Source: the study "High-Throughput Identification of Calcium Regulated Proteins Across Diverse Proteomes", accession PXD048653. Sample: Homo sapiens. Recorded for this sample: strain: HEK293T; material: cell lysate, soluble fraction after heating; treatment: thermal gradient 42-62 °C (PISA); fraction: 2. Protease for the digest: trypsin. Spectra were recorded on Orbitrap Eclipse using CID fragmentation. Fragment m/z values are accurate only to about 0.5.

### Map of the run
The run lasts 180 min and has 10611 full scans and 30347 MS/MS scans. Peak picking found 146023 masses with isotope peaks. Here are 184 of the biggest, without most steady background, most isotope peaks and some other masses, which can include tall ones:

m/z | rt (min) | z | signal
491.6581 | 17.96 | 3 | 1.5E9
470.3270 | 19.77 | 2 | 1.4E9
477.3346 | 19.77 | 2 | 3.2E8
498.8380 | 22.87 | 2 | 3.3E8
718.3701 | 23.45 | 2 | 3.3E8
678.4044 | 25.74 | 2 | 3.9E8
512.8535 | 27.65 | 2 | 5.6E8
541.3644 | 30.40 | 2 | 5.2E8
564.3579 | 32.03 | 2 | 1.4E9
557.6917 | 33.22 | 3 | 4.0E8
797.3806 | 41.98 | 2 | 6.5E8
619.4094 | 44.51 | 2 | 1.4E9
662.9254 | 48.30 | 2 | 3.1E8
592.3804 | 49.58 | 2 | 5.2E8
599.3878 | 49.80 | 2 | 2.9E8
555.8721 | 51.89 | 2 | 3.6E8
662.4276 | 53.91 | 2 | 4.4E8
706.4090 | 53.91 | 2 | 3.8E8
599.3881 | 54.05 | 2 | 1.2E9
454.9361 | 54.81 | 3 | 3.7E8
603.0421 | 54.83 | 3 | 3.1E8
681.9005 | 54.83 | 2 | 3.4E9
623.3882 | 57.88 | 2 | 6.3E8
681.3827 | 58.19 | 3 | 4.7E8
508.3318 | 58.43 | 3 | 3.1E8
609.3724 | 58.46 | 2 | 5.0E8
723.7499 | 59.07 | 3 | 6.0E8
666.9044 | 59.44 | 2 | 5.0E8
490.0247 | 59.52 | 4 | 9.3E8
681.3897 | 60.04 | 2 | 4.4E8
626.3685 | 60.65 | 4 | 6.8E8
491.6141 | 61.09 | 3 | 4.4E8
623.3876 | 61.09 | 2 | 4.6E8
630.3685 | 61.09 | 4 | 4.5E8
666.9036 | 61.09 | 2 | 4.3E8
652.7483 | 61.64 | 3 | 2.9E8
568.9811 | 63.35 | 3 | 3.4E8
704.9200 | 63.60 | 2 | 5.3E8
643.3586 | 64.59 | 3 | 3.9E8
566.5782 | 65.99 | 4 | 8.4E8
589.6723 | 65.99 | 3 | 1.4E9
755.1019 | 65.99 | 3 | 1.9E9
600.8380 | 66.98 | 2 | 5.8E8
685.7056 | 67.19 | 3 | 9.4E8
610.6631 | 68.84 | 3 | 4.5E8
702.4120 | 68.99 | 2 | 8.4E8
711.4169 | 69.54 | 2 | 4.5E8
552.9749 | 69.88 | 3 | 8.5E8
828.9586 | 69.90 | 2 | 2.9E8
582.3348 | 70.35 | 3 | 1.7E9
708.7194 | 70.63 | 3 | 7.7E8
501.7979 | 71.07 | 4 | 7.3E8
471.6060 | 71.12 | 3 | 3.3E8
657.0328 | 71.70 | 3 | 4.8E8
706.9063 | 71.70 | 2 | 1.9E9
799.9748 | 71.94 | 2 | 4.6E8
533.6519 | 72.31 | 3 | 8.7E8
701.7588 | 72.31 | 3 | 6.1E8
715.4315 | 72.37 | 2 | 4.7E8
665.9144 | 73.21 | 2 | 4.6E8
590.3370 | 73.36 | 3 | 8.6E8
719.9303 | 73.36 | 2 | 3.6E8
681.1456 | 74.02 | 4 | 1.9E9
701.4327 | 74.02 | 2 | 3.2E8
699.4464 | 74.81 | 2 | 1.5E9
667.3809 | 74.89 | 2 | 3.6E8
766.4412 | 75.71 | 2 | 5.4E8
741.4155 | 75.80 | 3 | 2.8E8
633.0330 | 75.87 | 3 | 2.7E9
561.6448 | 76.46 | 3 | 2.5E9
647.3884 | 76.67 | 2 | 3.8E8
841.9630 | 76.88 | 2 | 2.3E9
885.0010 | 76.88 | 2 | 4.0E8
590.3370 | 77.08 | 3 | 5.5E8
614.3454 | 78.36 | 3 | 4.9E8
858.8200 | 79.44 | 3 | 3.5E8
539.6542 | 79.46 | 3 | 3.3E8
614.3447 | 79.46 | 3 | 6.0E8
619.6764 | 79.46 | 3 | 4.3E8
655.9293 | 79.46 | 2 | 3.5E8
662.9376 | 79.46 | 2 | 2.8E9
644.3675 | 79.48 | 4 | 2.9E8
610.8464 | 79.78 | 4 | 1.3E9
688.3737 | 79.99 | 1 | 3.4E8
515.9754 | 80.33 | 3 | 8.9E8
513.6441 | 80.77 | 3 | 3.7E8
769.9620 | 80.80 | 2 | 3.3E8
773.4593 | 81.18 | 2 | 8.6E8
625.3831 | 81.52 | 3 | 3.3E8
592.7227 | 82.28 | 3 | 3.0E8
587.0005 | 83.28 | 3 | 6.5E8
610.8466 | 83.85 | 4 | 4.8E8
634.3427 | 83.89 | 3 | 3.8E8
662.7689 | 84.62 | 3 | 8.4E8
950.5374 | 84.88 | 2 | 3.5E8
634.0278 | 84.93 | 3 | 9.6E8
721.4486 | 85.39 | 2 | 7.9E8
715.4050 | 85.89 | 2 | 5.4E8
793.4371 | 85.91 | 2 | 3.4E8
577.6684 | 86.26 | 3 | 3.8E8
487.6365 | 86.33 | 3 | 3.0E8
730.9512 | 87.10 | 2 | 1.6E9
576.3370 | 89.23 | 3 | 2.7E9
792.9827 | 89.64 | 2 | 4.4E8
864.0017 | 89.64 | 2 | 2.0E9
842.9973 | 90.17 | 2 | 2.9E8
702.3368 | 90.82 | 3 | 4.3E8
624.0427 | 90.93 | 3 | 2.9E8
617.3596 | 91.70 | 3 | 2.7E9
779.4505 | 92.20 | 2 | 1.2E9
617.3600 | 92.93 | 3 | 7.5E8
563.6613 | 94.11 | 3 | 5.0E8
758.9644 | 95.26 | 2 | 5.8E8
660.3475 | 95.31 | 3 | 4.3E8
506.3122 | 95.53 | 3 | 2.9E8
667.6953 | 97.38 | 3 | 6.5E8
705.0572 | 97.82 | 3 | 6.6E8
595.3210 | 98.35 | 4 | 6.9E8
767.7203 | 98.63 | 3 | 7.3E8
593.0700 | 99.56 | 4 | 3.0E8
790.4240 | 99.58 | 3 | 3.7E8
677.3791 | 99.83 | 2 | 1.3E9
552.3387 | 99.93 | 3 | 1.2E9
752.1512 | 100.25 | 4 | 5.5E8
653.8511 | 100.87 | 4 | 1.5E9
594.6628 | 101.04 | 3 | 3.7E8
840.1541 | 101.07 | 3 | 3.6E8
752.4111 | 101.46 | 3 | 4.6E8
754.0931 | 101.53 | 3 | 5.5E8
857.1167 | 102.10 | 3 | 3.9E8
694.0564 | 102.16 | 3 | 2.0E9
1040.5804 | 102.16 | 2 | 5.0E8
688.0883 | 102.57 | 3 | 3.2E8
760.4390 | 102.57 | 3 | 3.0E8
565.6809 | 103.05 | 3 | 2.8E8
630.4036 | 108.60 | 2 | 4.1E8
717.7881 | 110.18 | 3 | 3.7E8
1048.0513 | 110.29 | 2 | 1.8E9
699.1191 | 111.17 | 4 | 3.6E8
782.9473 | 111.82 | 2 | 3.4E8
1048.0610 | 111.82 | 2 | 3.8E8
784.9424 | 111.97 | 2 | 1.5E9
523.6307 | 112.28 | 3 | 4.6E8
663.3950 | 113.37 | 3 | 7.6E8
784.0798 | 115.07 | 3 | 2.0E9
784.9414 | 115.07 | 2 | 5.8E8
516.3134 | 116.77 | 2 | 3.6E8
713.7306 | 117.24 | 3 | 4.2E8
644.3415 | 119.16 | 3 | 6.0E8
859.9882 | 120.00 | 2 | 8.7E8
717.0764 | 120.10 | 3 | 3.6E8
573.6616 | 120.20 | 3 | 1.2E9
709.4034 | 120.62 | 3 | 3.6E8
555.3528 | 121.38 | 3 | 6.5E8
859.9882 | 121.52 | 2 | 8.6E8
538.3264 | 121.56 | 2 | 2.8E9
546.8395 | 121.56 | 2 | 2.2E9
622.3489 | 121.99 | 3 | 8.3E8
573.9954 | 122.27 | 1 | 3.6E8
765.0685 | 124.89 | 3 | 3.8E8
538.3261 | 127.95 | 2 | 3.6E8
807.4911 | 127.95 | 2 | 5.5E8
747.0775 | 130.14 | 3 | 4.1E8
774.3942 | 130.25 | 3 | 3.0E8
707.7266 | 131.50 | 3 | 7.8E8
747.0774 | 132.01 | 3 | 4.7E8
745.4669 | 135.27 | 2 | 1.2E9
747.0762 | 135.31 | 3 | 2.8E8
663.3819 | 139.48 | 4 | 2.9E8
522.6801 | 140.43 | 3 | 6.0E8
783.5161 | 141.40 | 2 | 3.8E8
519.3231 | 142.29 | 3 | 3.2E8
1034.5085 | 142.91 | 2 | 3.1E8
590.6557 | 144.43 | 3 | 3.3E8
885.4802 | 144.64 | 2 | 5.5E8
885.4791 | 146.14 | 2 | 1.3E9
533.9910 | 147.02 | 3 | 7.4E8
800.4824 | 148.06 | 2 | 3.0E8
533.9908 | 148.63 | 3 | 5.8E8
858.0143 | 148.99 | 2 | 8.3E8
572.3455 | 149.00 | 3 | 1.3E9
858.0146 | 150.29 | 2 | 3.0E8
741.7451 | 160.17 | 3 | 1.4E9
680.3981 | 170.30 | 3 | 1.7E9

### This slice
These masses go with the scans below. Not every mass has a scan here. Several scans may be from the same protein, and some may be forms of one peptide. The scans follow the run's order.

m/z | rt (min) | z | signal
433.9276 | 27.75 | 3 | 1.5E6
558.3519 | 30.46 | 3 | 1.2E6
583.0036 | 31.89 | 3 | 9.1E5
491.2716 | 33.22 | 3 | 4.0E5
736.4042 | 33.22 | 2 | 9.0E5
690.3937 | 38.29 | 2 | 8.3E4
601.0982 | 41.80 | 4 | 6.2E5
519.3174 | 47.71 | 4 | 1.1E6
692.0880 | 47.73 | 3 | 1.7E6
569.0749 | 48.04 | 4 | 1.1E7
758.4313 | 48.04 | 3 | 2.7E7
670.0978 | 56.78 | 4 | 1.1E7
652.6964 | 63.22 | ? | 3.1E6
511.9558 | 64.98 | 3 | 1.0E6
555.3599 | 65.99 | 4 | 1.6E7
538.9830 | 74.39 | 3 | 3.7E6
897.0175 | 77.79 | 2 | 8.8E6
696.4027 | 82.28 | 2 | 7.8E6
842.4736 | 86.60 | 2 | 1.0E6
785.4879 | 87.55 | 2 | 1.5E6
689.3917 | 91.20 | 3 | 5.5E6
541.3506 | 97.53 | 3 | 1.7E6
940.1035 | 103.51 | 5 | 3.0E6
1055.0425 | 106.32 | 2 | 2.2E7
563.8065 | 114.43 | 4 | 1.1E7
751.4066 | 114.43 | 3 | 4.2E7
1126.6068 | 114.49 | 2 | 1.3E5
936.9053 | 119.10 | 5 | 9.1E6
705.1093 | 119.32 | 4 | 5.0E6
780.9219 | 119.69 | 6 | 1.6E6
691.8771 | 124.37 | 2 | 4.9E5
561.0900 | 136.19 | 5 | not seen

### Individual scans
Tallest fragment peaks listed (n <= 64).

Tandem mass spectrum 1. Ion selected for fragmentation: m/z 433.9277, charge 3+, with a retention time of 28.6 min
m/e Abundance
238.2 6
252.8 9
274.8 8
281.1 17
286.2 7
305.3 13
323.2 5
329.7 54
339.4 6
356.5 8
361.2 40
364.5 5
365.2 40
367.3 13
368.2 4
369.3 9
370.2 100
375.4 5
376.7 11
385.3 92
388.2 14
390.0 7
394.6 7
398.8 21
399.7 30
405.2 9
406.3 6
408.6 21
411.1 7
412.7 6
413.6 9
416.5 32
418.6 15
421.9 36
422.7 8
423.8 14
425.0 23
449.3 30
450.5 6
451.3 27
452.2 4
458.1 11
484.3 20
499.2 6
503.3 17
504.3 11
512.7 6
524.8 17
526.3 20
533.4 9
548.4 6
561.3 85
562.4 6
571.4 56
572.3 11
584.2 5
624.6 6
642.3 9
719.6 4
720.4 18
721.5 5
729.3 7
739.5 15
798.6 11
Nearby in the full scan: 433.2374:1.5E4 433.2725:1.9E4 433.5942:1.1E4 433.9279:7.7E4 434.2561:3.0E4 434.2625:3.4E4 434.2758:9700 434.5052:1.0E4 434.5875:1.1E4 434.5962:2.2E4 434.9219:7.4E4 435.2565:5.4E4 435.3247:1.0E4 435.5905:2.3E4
Candidate: [TMTpro]-QAGPASVPLR
Confidence: firm, 99%
Fragment ions:
- 286.2: y5++
- 365.2: b5++
- 367.3: y3-H2O
- 370.2: y7++
- 385.3: y3
- 398.8: y8++
- 399.7: b6-H2O++
- 449.3: b7-H2O++
- 484.3: y4
- 533.4: a3
- 561.3: b3
- 562.4: b3 isotope
- 571.4: y5
- 572.3: y5 isotope
- 642.3: y6
- 739.5: y7

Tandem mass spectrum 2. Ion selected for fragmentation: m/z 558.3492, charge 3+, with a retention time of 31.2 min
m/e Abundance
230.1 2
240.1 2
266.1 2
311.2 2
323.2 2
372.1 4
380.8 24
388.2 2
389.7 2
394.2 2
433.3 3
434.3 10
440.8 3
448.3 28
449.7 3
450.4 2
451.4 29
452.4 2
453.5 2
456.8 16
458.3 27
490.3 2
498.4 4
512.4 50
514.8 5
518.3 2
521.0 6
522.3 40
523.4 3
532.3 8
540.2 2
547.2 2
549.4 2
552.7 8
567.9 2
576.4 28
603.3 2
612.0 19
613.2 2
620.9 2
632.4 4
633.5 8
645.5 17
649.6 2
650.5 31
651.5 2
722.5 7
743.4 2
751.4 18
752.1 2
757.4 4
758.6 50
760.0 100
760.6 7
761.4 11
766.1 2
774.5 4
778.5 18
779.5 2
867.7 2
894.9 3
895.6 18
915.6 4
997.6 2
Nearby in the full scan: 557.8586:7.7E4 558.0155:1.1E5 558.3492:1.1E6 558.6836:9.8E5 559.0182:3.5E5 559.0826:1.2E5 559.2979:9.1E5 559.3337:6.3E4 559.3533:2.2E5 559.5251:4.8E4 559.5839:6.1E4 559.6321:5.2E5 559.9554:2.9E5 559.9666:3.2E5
Candidate: [TMTpro]-QVLLHQQAK[TMTpro]
Confidence: firm, 99%
Fragment ions:
- 389.7: y4++
- 433.3: b1
- 434.3: y1-NH3
- 448.3: b5++
- 451.4: y1
- 452.4: y1 isotope
- 458.3: y5++
- 512.4: b6++
- 514.8: y6++
- 522.3: y2
- 523.4: y2 isotope
- 532.3: b2
- 576.4: b7++
- 612.0: b8++
- 620.9: y8++
- 632.4: y3-H2O
- 633.5: y3-NH3
- 645.5: b3
- 650.5: y3
- 651.5: y3 isotope
- 758.6: b4
- 761.4: y4-NH3
- 778.5: y4
- 779.5: y4 isotope
- 895.6: b5
- 915.6: y5

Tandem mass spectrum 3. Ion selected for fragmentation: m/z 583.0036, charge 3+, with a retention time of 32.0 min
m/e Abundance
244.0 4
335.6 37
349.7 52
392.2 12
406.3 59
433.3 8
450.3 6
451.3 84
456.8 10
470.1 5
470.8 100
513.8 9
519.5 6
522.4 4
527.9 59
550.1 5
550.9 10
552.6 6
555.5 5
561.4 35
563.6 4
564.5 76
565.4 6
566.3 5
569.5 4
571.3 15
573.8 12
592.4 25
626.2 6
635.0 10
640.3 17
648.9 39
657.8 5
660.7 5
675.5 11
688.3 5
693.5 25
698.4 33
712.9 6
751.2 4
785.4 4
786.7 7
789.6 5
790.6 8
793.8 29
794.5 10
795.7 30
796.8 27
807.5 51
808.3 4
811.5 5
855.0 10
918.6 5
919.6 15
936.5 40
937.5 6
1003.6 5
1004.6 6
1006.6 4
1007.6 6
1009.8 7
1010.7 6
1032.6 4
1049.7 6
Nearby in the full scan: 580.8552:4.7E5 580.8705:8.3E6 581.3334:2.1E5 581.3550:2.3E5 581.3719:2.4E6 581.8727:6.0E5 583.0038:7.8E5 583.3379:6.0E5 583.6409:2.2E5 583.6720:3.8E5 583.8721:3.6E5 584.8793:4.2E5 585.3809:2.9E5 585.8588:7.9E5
Candidate: [TMTpro]-QQHLENELK[TMTpro]
Confidence: firm, 99%
Fragment ions:
- 349.7: b3++
- 406.3: b4++
- 433.3: b1
- 451.3: y1
- 470.8: b5++
- 527.9: b6++
- 561.4: b2
- 564.5: y2
- 565.4: y2 isotope
- 592.4: b7++
- 640.3: b8-H2O++ or b8-NH3++
- 648.9: b8++
- 675.5: y3-H2O
- 693.5: y3
- 698.4: b3
- 789.6: y4-H2O
- 794.5: b4-NH3
- 807.5: y4
- 811.5: b4
- 918.6: y5-H2O
- 919.6: y5-NH3
- 936.5: y5
- 937.5: y5 isotope
- 1032.6: y6-NH3
- 1049.7: y6

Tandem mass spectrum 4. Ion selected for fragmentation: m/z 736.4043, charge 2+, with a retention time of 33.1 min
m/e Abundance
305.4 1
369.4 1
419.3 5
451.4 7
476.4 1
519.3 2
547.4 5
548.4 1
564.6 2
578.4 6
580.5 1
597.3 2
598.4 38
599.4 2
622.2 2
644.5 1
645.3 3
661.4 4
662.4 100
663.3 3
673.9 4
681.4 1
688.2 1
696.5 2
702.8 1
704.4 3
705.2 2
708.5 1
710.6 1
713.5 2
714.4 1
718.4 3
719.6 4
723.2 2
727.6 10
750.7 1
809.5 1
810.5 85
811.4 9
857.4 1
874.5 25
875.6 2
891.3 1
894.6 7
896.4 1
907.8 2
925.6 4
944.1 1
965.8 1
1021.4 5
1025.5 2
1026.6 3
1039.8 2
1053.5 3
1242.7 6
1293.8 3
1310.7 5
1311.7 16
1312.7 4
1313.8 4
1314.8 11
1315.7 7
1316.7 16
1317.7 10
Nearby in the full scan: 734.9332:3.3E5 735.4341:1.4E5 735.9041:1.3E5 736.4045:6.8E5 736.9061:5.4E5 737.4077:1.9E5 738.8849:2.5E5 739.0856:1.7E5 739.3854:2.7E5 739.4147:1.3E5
Candidate: [TMTpro]-NGADPDFK[TMTpro]
Confidence: firm, 99%
Fragment ions:
- 419.3: b1
- 451.4: y1
- 519.3: a3
- 547.4: b3
- 548.4: b3 isotope
- 598.4: y2
- 599.4: y2 isotope
- 645.3: b4-NH3
- 662.4: b4
- 663.3: b4 isotope
- 713.5: y3
- 727.6: p-H2O++
- 810.5: y4
- 811.4: y4 isotope
- 874.5: b6
- 875.6: b6 isotope
- 925.6: y5
- 1021.4: b7
- 1053.5: y7

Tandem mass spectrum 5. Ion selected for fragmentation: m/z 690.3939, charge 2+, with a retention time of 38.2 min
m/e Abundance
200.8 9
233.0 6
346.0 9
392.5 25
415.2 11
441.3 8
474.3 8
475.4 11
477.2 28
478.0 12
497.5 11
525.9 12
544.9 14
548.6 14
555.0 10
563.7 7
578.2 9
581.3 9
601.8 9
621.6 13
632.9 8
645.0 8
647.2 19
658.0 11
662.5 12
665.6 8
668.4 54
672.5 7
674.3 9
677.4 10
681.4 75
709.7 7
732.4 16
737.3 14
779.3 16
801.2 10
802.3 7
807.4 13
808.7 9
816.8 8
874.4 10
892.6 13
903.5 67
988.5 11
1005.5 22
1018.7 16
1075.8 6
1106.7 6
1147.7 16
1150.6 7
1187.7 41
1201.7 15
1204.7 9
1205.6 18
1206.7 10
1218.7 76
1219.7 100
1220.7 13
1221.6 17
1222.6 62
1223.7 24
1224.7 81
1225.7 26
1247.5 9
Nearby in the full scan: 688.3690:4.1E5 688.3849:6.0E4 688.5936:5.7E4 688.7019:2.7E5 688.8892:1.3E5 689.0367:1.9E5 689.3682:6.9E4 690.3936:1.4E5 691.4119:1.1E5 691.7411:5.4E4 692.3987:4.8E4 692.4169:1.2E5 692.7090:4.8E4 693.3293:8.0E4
Candidate: [TMTpro]-GDTSNIITVR
Confidence: firm, 99%
Fragment ions:
- 477.2: b2
- 478.0: b2 isotope
- 578.2: b3
- 647.2: b4-H2O
- 681.4: p-H2O++
- 779.3: b5
- 874.4: b6-H2O
- 892.6: b6
- 903.5: y8
- 988.5: b7-NH3
- 1005.5: b7
- 1018.7: y9
- 1106.7: b8
- 1187.7: b9-H2O
- 1205.6: b9
- 1206.7: b9 isotope

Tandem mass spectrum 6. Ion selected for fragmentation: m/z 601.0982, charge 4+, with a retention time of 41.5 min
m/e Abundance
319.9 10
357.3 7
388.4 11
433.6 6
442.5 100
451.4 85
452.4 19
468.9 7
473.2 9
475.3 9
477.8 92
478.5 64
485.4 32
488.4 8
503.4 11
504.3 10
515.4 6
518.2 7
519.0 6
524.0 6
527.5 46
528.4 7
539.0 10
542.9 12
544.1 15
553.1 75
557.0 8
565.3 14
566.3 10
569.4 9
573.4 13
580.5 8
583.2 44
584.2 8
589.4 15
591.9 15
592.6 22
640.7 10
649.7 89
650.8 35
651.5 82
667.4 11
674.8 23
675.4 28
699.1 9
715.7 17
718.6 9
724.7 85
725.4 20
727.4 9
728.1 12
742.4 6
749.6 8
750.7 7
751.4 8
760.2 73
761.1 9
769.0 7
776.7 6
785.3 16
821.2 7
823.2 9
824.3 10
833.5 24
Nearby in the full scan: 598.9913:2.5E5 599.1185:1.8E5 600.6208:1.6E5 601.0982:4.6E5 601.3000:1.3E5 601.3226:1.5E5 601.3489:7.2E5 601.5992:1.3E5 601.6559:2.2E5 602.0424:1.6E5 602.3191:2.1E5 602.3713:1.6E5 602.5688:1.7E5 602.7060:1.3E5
Candidate: K[TMTpro]GDEVDGVDEVAK[TMTpro]K[TMTpro]
Confidence: good, 95%
Fragment ions:
- 442.5: y2++
- 451.4: y1
- 452.4: y1 isotope
- 477.8: y3++
- 485.4: y8+++
- 503.4: b7++
- 527.5: y4++
- 553.1: b8++
- 649.7: y6++
- 674.8: b10++
- 699.1: y7++
- 724.7: b11++
- 727.4: y8++
- 760.2: b12++
- 785.3: y9++
- 833.5: b5

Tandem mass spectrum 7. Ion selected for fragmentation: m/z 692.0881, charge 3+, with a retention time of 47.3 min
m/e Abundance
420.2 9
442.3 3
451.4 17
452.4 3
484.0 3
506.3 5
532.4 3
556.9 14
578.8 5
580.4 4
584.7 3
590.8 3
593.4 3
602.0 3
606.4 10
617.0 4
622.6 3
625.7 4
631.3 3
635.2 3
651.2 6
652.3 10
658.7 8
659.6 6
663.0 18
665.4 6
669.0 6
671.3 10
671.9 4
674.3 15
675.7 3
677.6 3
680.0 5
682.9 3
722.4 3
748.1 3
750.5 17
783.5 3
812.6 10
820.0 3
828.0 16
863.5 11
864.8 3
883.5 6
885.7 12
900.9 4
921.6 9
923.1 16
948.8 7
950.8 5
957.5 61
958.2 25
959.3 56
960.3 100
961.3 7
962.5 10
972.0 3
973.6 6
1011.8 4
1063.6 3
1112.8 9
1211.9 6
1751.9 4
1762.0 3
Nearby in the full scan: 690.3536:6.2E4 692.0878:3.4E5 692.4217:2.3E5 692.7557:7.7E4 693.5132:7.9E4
Candidate: [TMTpro]-DC[Carbamidomethyl]AVIVTQK[TMTpro]K[TMTpro]
Confidence: firm, 99%
Fragment ions:
- 420.2: b1
- 451.4: y1
- 452.4: y1 isotope
- 532.4: b7++
- 556.9: y4++
- 580.4: b2
- 606.4: y5++
- 651.2: b3
- 663.0: y6++
- 722.4: a4
- 748.1: y8++
- 750.5: b4
- 812.6: b9++
- 828.0: y9++
- 863.5: b5
- 962.5: b6
- 1011.8: y3
- 1063.6: b7
- 1112.8: y4
- 1211.9: y5

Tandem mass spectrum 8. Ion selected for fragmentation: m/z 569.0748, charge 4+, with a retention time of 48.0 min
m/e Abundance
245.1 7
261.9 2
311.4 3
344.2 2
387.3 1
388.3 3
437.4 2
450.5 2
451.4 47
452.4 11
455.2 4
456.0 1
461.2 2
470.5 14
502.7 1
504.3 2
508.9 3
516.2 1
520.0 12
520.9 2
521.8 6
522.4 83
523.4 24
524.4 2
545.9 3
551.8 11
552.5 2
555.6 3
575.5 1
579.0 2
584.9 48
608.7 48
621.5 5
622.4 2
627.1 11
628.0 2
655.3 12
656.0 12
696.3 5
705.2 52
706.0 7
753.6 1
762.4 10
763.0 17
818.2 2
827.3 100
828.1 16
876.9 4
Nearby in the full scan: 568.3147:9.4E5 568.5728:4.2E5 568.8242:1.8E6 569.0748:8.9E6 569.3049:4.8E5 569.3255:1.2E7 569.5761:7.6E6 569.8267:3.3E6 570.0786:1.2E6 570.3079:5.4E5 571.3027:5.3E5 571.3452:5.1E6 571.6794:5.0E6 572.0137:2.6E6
Candidate: [TMTpro]-K[TMTpro]GDEVDGVDEVAK[TMTpro]
Confidence: firm, 99%
Fragment ions:
- 311.4: y3++
- 451.4: y1
- 452.4: y1 isotope
- 520.0: b4++
- 522.4: y2
- 523.4: y2 isotope
- 621.5: y3
- 622.4: y3 isotope
- 627.1: b6++
- 655.3: b7++
- 705.2: b8++
- 762.4: b9++
- 827.3: b10++

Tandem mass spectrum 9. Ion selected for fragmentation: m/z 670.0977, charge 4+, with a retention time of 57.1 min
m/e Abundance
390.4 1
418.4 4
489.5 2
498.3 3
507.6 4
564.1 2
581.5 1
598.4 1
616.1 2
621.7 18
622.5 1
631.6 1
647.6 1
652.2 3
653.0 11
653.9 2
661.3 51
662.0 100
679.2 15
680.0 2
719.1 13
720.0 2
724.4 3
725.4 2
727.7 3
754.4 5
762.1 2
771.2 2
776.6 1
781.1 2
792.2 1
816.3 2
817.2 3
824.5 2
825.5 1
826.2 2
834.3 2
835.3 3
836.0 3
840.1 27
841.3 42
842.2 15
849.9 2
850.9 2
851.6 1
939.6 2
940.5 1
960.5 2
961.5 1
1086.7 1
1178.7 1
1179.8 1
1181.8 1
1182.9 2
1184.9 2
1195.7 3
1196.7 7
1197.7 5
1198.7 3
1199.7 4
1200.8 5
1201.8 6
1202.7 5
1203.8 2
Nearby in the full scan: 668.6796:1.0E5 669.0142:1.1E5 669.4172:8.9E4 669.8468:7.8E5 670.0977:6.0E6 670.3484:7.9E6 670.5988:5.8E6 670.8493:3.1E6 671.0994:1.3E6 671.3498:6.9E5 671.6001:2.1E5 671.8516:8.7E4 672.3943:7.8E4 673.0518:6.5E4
Candidate: [TMTpro]-IYK[TMTpro]LDDPSC[Carbamidomethyl]PRPEC[Carbamidomethyl]YR
Confidence: firm, 99%
Fragment ions:
- 418.4: b1
- 498.3: y3
- 507.6: b3++
- 564.1: b4++
- 621.7: b5++
- 661.3: y10++
- 679.2: b6++
- 719.1: y11++
- 724.4: y5
- 725.4: y5 isotope

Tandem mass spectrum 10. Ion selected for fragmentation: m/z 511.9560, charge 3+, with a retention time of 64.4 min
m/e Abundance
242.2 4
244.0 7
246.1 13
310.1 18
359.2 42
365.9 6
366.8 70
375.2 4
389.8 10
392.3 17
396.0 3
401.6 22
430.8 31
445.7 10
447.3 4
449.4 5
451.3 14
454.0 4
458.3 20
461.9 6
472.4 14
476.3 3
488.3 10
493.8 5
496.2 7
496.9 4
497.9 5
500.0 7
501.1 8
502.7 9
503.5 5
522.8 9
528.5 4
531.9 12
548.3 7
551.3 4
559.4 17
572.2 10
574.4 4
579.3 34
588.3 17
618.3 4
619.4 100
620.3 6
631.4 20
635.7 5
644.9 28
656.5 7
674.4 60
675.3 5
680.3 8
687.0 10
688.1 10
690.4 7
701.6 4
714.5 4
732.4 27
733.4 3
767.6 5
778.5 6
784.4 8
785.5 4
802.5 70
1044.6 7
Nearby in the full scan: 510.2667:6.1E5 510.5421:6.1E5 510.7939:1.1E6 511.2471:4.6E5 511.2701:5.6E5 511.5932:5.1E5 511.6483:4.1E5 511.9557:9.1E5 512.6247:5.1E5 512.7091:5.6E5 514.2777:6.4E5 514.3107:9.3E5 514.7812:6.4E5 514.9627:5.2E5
Candidate: [TMTpro]-ENALQDSILAR
Confidence: firm, 99%
Fragment ions:
- 246.1: y2
- 359.2: y3
- 366.8: b4++
- 401.6: y7++
- 430.8: b5++
- 458.3: y8++
- 472.4: y4
- 488.3: b6++
- 493.8: y9++
- 522.8: b7-H2O++
- 531.9: b7++
- 548.3: b2
- 559.4: y5
- 579.3: b8-H2O++
- 588.3: b8++
- 619.4: b3
- 620.3: b3 isotope
- 644.9: b9++
- 674.4: y6
- 675.3: y6 isotope
- 732.4: b4
- 733.4: b4 isotope
- 784.4: y7-H2O
- 785.5: y7-H2O isotope
- 802.5: y7
- 1044.6: b7-H2O

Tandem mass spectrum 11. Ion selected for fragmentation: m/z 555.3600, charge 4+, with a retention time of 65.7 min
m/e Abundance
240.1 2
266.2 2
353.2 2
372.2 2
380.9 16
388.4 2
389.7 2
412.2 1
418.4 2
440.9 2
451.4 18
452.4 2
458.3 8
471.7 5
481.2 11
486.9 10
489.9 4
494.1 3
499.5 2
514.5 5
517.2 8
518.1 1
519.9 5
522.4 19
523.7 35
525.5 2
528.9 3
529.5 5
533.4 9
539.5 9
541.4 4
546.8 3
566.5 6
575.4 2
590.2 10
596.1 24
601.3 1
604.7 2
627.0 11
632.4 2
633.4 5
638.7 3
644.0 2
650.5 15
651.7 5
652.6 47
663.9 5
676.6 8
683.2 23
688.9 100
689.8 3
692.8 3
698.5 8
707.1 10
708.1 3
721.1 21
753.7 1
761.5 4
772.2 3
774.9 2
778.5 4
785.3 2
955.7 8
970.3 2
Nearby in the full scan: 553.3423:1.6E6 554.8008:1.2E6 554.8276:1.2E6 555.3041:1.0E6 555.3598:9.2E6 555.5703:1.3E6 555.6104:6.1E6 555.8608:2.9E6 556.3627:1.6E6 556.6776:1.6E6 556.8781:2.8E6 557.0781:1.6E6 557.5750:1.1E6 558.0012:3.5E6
Relative to scan 2, this peptide measures about 545.39 Da heavier. Shared peaks include that scan's y1, y2, y3, y4 and y5++. Moved by the same mass, divided by the ion's charge: scan 2's b5++ to 721.1 (b7++ here), b6++ to 785.3 (b8++ here).
Candidate: [TMTpro]-LK[TMTpro]QVLLHQQAK[TMTpro]
Confidence: firm, 99%
Fragment ions:
- 451.4: y1
- 452.4: y1 isotope
- 458.3: y5++
- 481.2: b7+++ or b3-H2O++
- 489.9: b3++
- 522.4: y2
- 523.7: b8+++
- 539.5: b4++
- 590.2: b10+++
- 596.1: b5++
- 633.4: y3-NH3
- 650.5: y3
- 651.7: y3 isotope
- 652.6: b6++
- 721.1: b7++
- 761.5: y4-NH3
- 778.5: y4
- 785.3: b8++

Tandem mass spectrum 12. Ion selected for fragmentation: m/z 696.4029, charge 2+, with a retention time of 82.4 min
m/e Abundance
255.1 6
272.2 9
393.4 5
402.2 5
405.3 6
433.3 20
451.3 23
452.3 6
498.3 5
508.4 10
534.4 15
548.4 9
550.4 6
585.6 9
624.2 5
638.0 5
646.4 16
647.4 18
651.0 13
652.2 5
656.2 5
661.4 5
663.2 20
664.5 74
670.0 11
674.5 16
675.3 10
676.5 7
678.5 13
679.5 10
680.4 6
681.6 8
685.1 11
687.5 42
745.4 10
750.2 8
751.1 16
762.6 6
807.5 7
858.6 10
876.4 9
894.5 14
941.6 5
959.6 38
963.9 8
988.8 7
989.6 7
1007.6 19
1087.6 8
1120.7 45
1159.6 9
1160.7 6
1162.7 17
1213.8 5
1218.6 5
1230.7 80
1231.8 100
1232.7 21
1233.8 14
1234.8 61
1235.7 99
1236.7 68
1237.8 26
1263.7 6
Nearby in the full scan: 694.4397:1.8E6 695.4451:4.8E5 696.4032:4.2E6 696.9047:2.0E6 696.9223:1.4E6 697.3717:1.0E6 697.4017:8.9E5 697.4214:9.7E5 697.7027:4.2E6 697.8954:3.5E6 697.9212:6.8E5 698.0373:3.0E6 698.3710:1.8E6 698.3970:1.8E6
Candidate: [TMTpro]-QTLC[Carbamidomethyl]SLLPR
Confidence: firm, 99%
Fragment ions:
- 255.1: y2-NH3
- 272.2: y2
- 405.3: a1
- 433.3: b1
- 498.3: y4
- 534.4: b2
- 647.4: b3
- 687.5: p-H2O++
- 745.4: y6
- 807.5: b4
- 858.6: y7
- 876.4: b5-H2O
- 894.5: b5
- 941.6: y8-H2O
- 959.6: y8
- 989.6: b6-H2O
- 1007.6: b6
- 1120.7: b7

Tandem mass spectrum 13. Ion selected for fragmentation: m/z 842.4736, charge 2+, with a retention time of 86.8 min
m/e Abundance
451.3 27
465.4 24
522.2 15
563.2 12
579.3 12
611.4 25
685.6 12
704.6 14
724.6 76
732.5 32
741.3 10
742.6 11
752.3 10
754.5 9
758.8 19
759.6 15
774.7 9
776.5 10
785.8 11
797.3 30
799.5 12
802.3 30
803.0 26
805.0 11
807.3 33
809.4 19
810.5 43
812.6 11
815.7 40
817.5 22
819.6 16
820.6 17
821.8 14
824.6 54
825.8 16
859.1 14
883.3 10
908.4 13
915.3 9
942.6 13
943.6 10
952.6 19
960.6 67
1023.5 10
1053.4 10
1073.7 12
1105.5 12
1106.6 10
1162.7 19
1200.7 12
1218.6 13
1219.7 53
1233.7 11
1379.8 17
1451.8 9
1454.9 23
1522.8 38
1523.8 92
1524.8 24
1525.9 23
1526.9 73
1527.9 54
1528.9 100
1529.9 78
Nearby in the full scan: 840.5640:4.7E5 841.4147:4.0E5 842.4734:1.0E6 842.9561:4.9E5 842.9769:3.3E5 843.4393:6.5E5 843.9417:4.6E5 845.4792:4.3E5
Candidate: [TMTpro]-C[Carbamidomethyl]GPLIDLC[Carbamidomethyl]K[TMTpro]
Confidence: firm, 99%
Fragment ions:
- 451.3: y1
- 465.4: b1
- 522.2: b2
- 611.4: y2
- 724.6: y3
- 732.5: b4
- 817.5: a5
- 942.6: b6-H2O
- 952.6: y5
- 960.6: b6
- 1073.7: b7
- 1162.7: y7
- 1219.7: y8
- 1233.7: b8

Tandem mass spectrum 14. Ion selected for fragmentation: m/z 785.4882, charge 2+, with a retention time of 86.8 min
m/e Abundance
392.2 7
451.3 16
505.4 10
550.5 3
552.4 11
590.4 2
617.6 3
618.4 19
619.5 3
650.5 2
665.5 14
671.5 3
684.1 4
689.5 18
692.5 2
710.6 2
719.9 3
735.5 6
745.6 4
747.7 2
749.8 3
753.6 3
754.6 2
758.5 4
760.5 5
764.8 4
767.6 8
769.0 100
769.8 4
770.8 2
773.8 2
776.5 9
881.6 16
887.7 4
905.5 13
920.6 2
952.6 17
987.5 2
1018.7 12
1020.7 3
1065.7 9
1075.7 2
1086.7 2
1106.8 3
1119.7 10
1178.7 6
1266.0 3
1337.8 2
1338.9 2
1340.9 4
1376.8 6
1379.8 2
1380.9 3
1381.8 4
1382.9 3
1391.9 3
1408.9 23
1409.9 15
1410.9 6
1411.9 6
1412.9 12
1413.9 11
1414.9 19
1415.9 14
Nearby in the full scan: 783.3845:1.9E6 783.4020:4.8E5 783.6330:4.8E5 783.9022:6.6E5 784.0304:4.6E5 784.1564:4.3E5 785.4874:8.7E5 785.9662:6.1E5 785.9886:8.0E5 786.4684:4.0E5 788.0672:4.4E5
Candidate: [TMTpro]-SLLASELTK[TMTpro]
Confidence: firm, 99%
Fragment ions:
- 392.2: b1
- 451.3: y1
- 505.4: b2
- 552.4: y2
- 590.4: a3
- 618.4: b3
- 619.5: b3 isotope
- 665.5: y3
- 671.5: b4-H2O
- 689.5: b4
- 758.5: b5-H2O
- 881.6: y5
- 887.7: b6-H2O
- 905.5: b6
- 952.6: y6
- 1018.7: b7
- 1065.7: y7
- 1119.7: b8
- 1178.7: y8

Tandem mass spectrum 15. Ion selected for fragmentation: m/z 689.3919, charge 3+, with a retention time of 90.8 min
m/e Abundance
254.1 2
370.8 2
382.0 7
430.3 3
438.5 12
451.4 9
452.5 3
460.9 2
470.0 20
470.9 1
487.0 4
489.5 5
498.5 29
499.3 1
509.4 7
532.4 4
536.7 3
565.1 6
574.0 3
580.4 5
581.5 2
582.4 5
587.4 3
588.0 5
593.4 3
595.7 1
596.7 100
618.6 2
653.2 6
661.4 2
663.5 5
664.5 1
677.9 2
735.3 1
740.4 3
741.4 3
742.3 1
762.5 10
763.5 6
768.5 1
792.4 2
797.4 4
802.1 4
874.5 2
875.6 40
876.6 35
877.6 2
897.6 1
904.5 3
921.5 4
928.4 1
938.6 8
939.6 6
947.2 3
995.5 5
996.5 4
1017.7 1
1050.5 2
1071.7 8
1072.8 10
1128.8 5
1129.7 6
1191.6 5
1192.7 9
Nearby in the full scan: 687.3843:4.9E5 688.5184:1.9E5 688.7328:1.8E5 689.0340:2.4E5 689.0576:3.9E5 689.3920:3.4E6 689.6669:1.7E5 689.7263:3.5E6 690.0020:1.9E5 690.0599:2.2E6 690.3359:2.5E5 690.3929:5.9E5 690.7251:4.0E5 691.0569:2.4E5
Candidate: [TMTpro]-QVMVIPVGPTC[Carbamidomethyl]EK[TMTpro]
Confidence: firm, 99%
Fragment ions:
- 438.5: b5++
- 451.4: y1
- 452.5: y1 isotope
- 470.0: y5++
- 487.0: b6++
- 498.5: y6++
- 532.4: b2
- 580.4: y2
- 581.5: y2 isotope
- 587.4: y8-H2O++
- 596.7: y8++
- 663.5: b3
- 664.5: b3 isotope
- 740.4: y3
- 762.5: b4
- 763.5: b4 isotope
- 875.6: b5
- 921.5: y5-NH3
- 938.6: y5
- 939.6: y5 isotope
- 995.5: y6
- 1071.7: b7
- 1128.8: b8
- 1191.6: y8

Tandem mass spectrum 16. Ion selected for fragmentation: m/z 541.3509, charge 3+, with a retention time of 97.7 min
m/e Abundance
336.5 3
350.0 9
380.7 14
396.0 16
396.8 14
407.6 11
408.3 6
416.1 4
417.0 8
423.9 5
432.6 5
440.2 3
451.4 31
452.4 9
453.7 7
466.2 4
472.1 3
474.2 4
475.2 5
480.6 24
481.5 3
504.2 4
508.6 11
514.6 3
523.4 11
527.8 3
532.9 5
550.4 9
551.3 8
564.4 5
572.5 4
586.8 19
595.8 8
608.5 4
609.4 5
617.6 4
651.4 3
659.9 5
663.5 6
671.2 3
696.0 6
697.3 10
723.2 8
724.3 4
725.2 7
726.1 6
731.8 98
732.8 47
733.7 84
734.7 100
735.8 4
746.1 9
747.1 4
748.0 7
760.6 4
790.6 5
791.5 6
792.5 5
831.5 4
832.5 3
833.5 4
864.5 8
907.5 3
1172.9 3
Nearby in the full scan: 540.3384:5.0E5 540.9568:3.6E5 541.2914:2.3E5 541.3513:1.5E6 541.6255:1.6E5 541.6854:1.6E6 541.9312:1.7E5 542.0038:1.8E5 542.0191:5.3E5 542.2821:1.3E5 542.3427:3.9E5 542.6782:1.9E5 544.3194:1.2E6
Candidate: [TMTpro]-RWLAQLVK[TMTpro]
Confidence: tentative, 55%
Fragment ions:
- 380.7: b3++
- 396.0: y4++
- 451.4: y1
- 452.4: y1 isotope
- 480.6: b5++
- 550.4: y2
- 586.8: b7++
- 663.5: y3
- 760.6: b3
- 791.5: y4
- 831.5: b4

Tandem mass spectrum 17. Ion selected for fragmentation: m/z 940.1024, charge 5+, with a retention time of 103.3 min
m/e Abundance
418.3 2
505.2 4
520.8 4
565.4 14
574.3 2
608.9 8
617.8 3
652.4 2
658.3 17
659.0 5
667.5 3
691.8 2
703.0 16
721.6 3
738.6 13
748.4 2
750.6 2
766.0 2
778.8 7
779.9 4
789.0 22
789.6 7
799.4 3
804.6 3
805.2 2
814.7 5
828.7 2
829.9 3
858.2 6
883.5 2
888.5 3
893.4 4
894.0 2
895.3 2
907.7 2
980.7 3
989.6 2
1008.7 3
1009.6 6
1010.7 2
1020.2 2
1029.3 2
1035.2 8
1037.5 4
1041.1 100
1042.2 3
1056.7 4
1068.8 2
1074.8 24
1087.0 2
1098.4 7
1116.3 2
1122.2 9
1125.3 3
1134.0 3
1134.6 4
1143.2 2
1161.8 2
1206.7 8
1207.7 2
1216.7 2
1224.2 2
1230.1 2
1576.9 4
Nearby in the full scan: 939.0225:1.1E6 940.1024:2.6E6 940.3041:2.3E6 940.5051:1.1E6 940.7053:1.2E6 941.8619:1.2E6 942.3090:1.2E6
Candidate: [TMTpro]-IFPPETSASVAATPPPSTASAPAAVNSSASADK[TMTpro]PLSNM[Oxidation]K[TMTpro]
Confidence: firm, 99%
Fragment ions:
- 418.3: b1
- 565.4: b2
- 703.0: b11++
- 721.6: y7++
- 738.6: b12++
- 789.0: b13++
- 799.4: y4
- 814.7: y9++
- 858.2: y10++
- 888.5: b5
- 980.7: y13++
- 989.6: b6
- 1009.6: y6
- 1010.7: y6 isotope
- 1041.1: y26+++
- 1074.8: y27+++
- 1122.2: y29+++
- 1206.7: y18++ or a9
- 1576.9: b13

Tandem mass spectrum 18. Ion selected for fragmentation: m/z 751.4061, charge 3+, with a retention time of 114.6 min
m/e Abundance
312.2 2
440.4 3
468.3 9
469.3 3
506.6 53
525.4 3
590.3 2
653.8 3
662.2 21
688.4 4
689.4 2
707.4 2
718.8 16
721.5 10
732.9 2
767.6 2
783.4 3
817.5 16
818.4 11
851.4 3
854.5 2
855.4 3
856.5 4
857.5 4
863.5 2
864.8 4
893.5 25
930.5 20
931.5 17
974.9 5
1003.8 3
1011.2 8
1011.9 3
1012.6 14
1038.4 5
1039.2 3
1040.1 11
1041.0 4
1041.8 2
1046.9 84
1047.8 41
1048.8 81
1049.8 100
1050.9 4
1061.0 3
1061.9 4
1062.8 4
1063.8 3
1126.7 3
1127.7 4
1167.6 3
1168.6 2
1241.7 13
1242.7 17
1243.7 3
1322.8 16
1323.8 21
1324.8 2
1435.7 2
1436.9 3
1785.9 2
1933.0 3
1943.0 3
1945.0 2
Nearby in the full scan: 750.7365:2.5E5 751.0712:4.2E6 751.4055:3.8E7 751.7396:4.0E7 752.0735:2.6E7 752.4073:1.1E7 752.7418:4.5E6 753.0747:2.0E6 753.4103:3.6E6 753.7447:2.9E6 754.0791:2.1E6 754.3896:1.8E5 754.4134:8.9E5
Candidate: [TMTpro]-YGYEIPVDMLC[Carbamidomethyl]K[TMTpro]R
Confidence: firm, 99%
Fragment ions:
- 440.4: a1
- 468.3: b1
- 469.3: b1 isotope
- 506.6: y5++
- 525.4: b2
- 662.2: y8++
- 688.4: b3
- 689.4: b3 isotope
- 718.8: y9++
- 767.6: y3
- 817.5: b4
- 855.4: y11-H2O++
- 863.5: y4-NH3
- 864.8: y11++
- 893.5: y12++
- 930.5: b5
- 1241.7: b8
- 1322.8: y8
- 1435.7: y9

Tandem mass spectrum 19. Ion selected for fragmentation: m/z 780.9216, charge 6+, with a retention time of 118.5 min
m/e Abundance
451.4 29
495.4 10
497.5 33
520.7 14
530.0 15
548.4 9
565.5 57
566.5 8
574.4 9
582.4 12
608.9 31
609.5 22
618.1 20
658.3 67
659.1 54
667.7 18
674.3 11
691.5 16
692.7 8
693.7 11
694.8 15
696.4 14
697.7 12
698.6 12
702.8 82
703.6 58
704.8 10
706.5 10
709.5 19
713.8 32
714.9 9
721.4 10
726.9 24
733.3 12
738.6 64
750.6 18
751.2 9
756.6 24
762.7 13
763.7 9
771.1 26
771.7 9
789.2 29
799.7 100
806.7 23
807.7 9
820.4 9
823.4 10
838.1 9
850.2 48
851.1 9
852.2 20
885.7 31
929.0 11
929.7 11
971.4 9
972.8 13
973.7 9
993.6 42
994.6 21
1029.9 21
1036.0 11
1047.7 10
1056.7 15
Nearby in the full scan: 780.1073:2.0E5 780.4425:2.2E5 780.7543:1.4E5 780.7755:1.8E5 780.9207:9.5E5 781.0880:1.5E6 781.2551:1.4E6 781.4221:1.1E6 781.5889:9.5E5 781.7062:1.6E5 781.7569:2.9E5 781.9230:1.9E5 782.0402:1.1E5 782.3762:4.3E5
Against scan 17, this peptide measures about 15.99 Da lighter. Shared peaks include scan 17's b2. Shifted by that mass, divided by the ion's charge: scan 17's y6 to 993.6, y7++ to 713.8, y10++ to 850.2.
Candidate: [TMTpro]-IFPPETSASVAATPPPSTASAPAAVNSSASADK[TMTpro]PLSNMK[TMTpro]
Confidence: good, 90%
Fragment ions:
- 451.4: y1
- 497.5: y6++
- 565.5: b2
- 566.5: b2 isotope
- 582.4: y2
- 696.4: y3
- 713.8: y7++
- 850.2: y10++
- 885.7: y11++
- 993.6: y6
- 994.6: y6 isotope

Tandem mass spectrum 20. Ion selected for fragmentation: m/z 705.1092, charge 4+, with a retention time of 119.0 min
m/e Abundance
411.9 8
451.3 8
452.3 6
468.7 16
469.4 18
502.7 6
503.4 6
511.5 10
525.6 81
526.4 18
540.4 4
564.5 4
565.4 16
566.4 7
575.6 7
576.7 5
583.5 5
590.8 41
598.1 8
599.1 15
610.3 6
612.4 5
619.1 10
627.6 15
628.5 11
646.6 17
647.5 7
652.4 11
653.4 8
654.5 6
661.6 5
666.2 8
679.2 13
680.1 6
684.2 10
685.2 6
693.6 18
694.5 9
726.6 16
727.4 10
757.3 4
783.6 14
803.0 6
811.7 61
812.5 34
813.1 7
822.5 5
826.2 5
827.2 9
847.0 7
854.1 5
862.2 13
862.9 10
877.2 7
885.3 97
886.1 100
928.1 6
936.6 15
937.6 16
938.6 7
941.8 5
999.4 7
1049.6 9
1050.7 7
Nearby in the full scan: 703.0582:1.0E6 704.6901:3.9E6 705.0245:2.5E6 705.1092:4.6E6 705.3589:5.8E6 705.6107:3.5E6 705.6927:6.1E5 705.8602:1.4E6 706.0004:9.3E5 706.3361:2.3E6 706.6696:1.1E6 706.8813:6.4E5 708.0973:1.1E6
Candidate: [TMTpro]-FIQENIFGIC[Carbamidomethyl]PHM[Oxidation]TEDNK[TMTpro]
Confidence: firm, 99%
Fragment ions:
- 451.3: y1
- 525.6: b6++
- 565.4: y2 or b2
- 598.1: y7++
- 646.6: y8++
- 684.2: b9++
- 693.6: b3
- 694.5: b3 isotope
- 726.6: y9++
- 811.7: y11++
- 812.5: b11++
- 822.5: b4
- 885.3: y12++
- 936.6: b5
- 1049.6: b6
- 1050.7: b6 isotope

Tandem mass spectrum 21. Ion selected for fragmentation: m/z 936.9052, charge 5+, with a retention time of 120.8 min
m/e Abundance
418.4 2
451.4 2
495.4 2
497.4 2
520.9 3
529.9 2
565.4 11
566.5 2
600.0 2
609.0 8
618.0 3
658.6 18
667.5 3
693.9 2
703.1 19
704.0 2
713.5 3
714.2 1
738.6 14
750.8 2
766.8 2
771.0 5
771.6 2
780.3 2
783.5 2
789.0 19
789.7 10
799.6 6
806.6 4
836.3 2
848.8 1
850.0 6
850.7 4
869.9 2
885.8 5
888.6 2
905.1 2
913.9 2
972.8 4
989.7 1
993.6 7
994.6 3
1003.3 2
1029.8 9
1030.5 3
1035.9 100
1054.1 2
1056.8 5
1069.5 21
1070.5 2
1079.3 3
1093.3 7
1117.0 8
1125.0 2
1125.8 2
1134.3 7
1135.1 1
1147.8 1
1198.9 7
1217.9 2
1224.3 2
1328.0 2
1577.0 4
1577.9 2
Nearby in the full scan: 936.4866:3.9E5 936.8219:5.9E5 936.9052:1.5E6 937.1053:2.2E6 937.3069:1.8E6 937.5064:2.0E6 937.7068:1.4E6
Same neutral mass as scan 19, in a different charge state, but 2 min later. Shared peaks include that scan's b2, y6, y7++, y10++ and y11++.
Candidate: [TMTpro]-IFPPETSASVAATPPPSTASAPAAVNSSASADK[TMTpro]PLSNMK[TMTpro]
Confidence: firm, 99%
Fragment ions:
- 565.4: b2
- 566.5: b2 isotope
- 658.6: b10-H2O++
- 703.1: b11++
- 713.5: y7++
- 738.6: b12++
- 771.0: y8++
- 789.0: b13++
- 806.6: y9++
- 850.0: y10++
- 885.8: y11++
- 972.8: y13++
- 993.6: y6
- 994.6: y6 isotope
- 1003.3: y25+++
- 1029.8: y14++ or y26-H2O+++
- 1035.9: y26+++
- 1069.5: y27+++
- 1079.3: y15++
- 1093.3: y28+++
- 1134.3: b21-H2O++
- 1198.9: y18++
- 1577.0: b13
- 1577.9: b13 isotope

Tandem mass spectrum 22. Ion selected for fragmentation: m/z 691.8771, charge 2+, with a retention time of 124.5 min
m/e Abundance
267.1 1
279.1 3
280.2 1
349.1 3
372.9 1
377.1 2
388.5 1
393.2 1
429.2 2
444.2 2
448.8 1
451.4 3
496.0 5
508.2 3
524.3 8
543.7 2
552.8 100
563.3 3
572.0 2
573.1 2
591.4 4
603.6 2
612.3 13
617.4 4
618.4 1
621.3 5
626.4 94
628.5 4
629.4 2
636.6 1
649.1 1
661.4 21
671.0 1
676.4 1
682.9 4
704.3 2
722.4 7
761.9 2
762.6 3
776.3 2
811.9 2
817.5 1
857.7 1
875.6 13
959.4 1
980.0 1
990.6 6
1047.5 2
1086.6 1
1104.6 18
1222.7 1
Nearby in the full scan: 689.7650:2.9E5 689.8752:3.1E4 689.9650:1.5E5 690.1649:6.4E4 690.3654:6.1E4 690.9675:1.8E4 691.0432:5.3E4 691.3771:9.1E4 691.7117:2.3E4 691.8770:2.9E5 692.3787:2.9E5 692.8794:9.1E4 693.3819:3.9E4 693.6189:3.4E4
Candidate: [TMTpro]-ADAVTLDGGFI
Confidence: firm, 99%
Fragment ions:
- 279.1: y2
- 393.2: y4
- 508.2: y5
- 621.3: y6
- 661.4: b4
- 682.9: p-H2O++
- 722.4: y7
- 762.6: b5
- 875.6: b6
- 990.6: b7
- 1104.6: b9

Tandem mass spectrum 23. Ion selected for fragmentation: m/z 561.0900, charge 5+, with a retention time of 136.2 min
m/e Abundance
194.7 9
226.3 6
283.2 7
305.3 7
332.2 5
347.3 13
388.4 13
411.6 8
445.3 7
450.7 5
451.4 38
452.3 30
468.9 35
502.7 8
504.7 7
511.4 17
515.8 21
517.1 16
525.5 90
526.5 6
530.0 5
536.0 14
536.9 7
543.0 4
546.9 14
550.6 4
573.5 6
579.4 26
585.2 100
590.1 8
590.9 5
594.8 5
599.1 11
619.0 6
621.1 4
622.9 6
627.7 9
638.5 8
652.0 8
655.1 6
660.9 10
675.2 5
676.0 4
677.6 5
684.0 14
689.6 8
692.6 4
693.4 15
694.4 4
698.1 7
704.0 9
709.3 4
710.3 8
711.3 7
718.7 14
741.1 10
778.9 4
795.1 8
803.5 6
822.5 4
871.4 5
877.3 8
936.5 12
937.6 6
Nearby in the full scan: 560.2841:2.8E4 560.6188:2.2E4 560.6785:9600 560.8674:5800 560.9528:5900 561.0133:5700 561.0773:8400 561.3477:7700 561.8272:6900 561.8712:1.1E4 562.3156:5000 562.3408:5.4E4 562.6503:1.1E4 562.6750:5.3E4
Against scan 20, this peptide measures about 15.99 Da lighter. Shared peaks include that scan's b3, b4, b5, b6++, b9++ and y1. Shifted by that mass, divided by the ion's charge: scan 20's y9++ to 718.7, y12++ to 877.3.
Candidate: [TMTpro]-FIQENIFGIC[Carbamidomethyl]PHMTEDNK[TMTpro]
Confidence: firm, 99%
Fragment ions:
- 347.3: b3++
- 451.4: y1
- 468.9: b5++
- 517.1: y10+++
- 525.5: b6++
- 536.0: y11+++
- 585.2: y12+++
- 599.1: b7++
- 660.9: y14+++
- 684.0: b9++
- 693.4: b3
- 694.4: b3 isotope
- 704.0: y15+++
- 718.7: y9++
- 822.5: b4
- 877.3: y12++
- 936.5: b5
- 937.6: b5 isotope

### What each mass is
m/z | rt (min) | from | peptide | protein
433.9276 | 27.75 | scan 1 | [TMTpro]-QAGPASVPLR | PDIA3
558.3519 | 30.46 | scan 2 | [TMTpro]-QVLLHQQAK[TMTpro] | LTF
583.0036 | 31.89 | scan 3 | [TMTpro]-QQHLENELK[TMTpro] | UTRN
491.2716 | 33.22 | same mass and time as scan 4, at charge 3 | [TMTpro]-NGADPDFK[TMTpro] | DIAPH1
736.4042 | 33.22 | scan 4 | [TMTpro]-NGADPDFK[TMTpro] | DIAPH1
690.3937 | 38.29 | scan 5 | [TMTpro]-GDTSNIITVR | TARS3
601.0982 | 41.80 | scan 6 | K[TMTpro]GDEVDGVDEVAK[TMTpro]K[TMTpro] | PARP1
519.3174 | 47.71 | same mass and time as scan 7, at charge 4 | [TMTpro]-DC[Carbamidomethyl]AVIVTQK[TMTpro]K[TMTpro] | PSMA6
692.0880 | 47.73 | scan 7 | [TMTpro]-DC[Carbamidomethyl]AVIVTQK[TMTpro]K[TMTpro] | PSMA6
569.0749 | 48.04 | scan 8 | [TMTpro]-K[TMTpro]GDEVDGVDEVAK[TMTpro] | PARP1
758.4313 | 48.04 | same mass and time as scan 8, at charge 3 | [TMTpro]-K[TMTpro]GDEVDGVDEVAK[TMTpro] | PARP1
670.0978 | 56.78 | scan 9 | [TMTpro]-IYK[TMTpro]LDDPSC[Carbamidomethyl]PRPEC[Carbamidomethyl]YR | EIF2S3
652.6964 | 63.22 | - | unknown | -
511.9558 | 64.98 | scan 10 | [TMTpro]-ENALQDSILAR | UTRN
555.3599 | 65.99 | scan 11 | [TMTpro]-LK[TMTpro]QVLLHQQAK[TMTpro] | LTF
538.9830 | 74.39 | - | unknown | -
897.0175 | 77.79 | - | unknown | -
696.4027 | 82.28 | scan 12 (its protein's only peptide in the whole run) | [TMTpro]-QTLC[Carbamidomethyl]SLLPR | PHKB (rests on one peptide)
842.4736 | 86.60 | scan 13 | [TMTpro]-C[Carbamidomethyl]GPLIDLC[Carbamidomethyl]K[TMTpro] | TARS3
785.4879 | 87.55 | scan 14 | [TMTpro]-SLLASELTK[TMTpro] | DIAPH1
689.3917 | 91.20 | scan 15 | [TMTpro]-QVMVIPVGPTC[Carbamidomethyl]EK[TMTpro] | TARS3
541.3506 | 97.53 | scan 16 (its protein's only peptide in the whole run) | [TMTpro]-RWLAQLVK[TMTpro] (uncertain) | CNOT9, if the peptide is right (rests on one peptide)
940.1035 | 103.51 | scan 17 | [TMTpro]-IFPPETSASVAATPPPSTASAPAAVNSSASADK[TMTpro]PLSNM[Oxidation]K[TMTpro] | PARP1
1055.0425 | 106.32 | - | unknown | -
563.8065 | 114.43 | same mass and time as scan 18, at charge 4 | [TMTpro]-YGYEIPVDMLC[Carbamidomethyl]K[TMTpro]R | PSMA6
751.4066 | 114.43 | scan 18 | [TMTpro]-YGYEIPVDMLC[Carbamidomethyl]K[TMTpro]R | PSMA6
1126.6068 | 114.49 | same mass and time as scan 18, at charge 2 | [TMTpro]-YGYEIPVDMLC[Carbamidomethyl]K[TMTpro]R | PSMA6
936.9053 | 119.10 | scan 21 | [TMTpro]-IFPPETSASVAATPPPSTASAPAAVNSSASADK[TMTpro]PLSNMK[TMTpro] | PARP1
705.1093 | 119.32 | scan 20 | [TMTpro]-FIQENIFGIC[Carbamidomethyl]PHM[Oxidation]TEDNK[TMTpro] | PDIA3
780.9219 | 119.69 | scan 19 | [TMTpro]-IFPPETSASVAATPPPSTASAPAAVNSSASADK[TMTpro]PLSNMK[TMTpro] | PARP1
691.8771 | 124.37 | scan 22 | [TMTpro]-ADAVTLDGGFI | LTF
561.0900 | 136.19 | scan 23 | [TMTpro]-FIQENIFGIC[Carbamidomethyl]PHMTEDNK[TMTpro] | PDIA3

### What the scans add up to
- Scans 1, 20 and 23: 2 peptides of Protein disulfide-isomerase A3 (PDIA3, P30101). These scans cover residues 131-140 and 235-252 of its 505 residues.
- Scans 2, 11 and 22: 3 peptides of Lactotransferrin (LTF, P02788). These scans cover residues 73-83 and 628-638 of its 710 residues.
- Scans 3 and 10: 2 peptides of Utrophin (UTRN, P46939). These scans cover residues 897-905 and 2476-2486 of its 3433 residues.
- Scans 4 and 14: 2 peptides of Protein diaphanous homolog 1 (DIAPH1, O60610). These scans cover residues 446-453 and 1231-1239 of its 1272 residues.
- Scans 5, 13 and 15: 3 peptides of Threonine--tRNA ligase 2, cytoplasmic (TARS3, A2RTX5). These scans cover residues 156-165, 333-341 and 699-711 of its 802 residues.
- Scans 6, 8, 17, 19 and 21: 3 peptides of Poly [ADP-ribose] polymerase 1 (PARP1, P09874). These scans cover residues 209-222 and 356-394 of its 1014 residues.
- Scans 7 and 18: 2 peptides of Proteasome subunit alpha type-6 (PSMA6, P60900). These scans cover residues 46-55 and 105-117 of its 246 residues.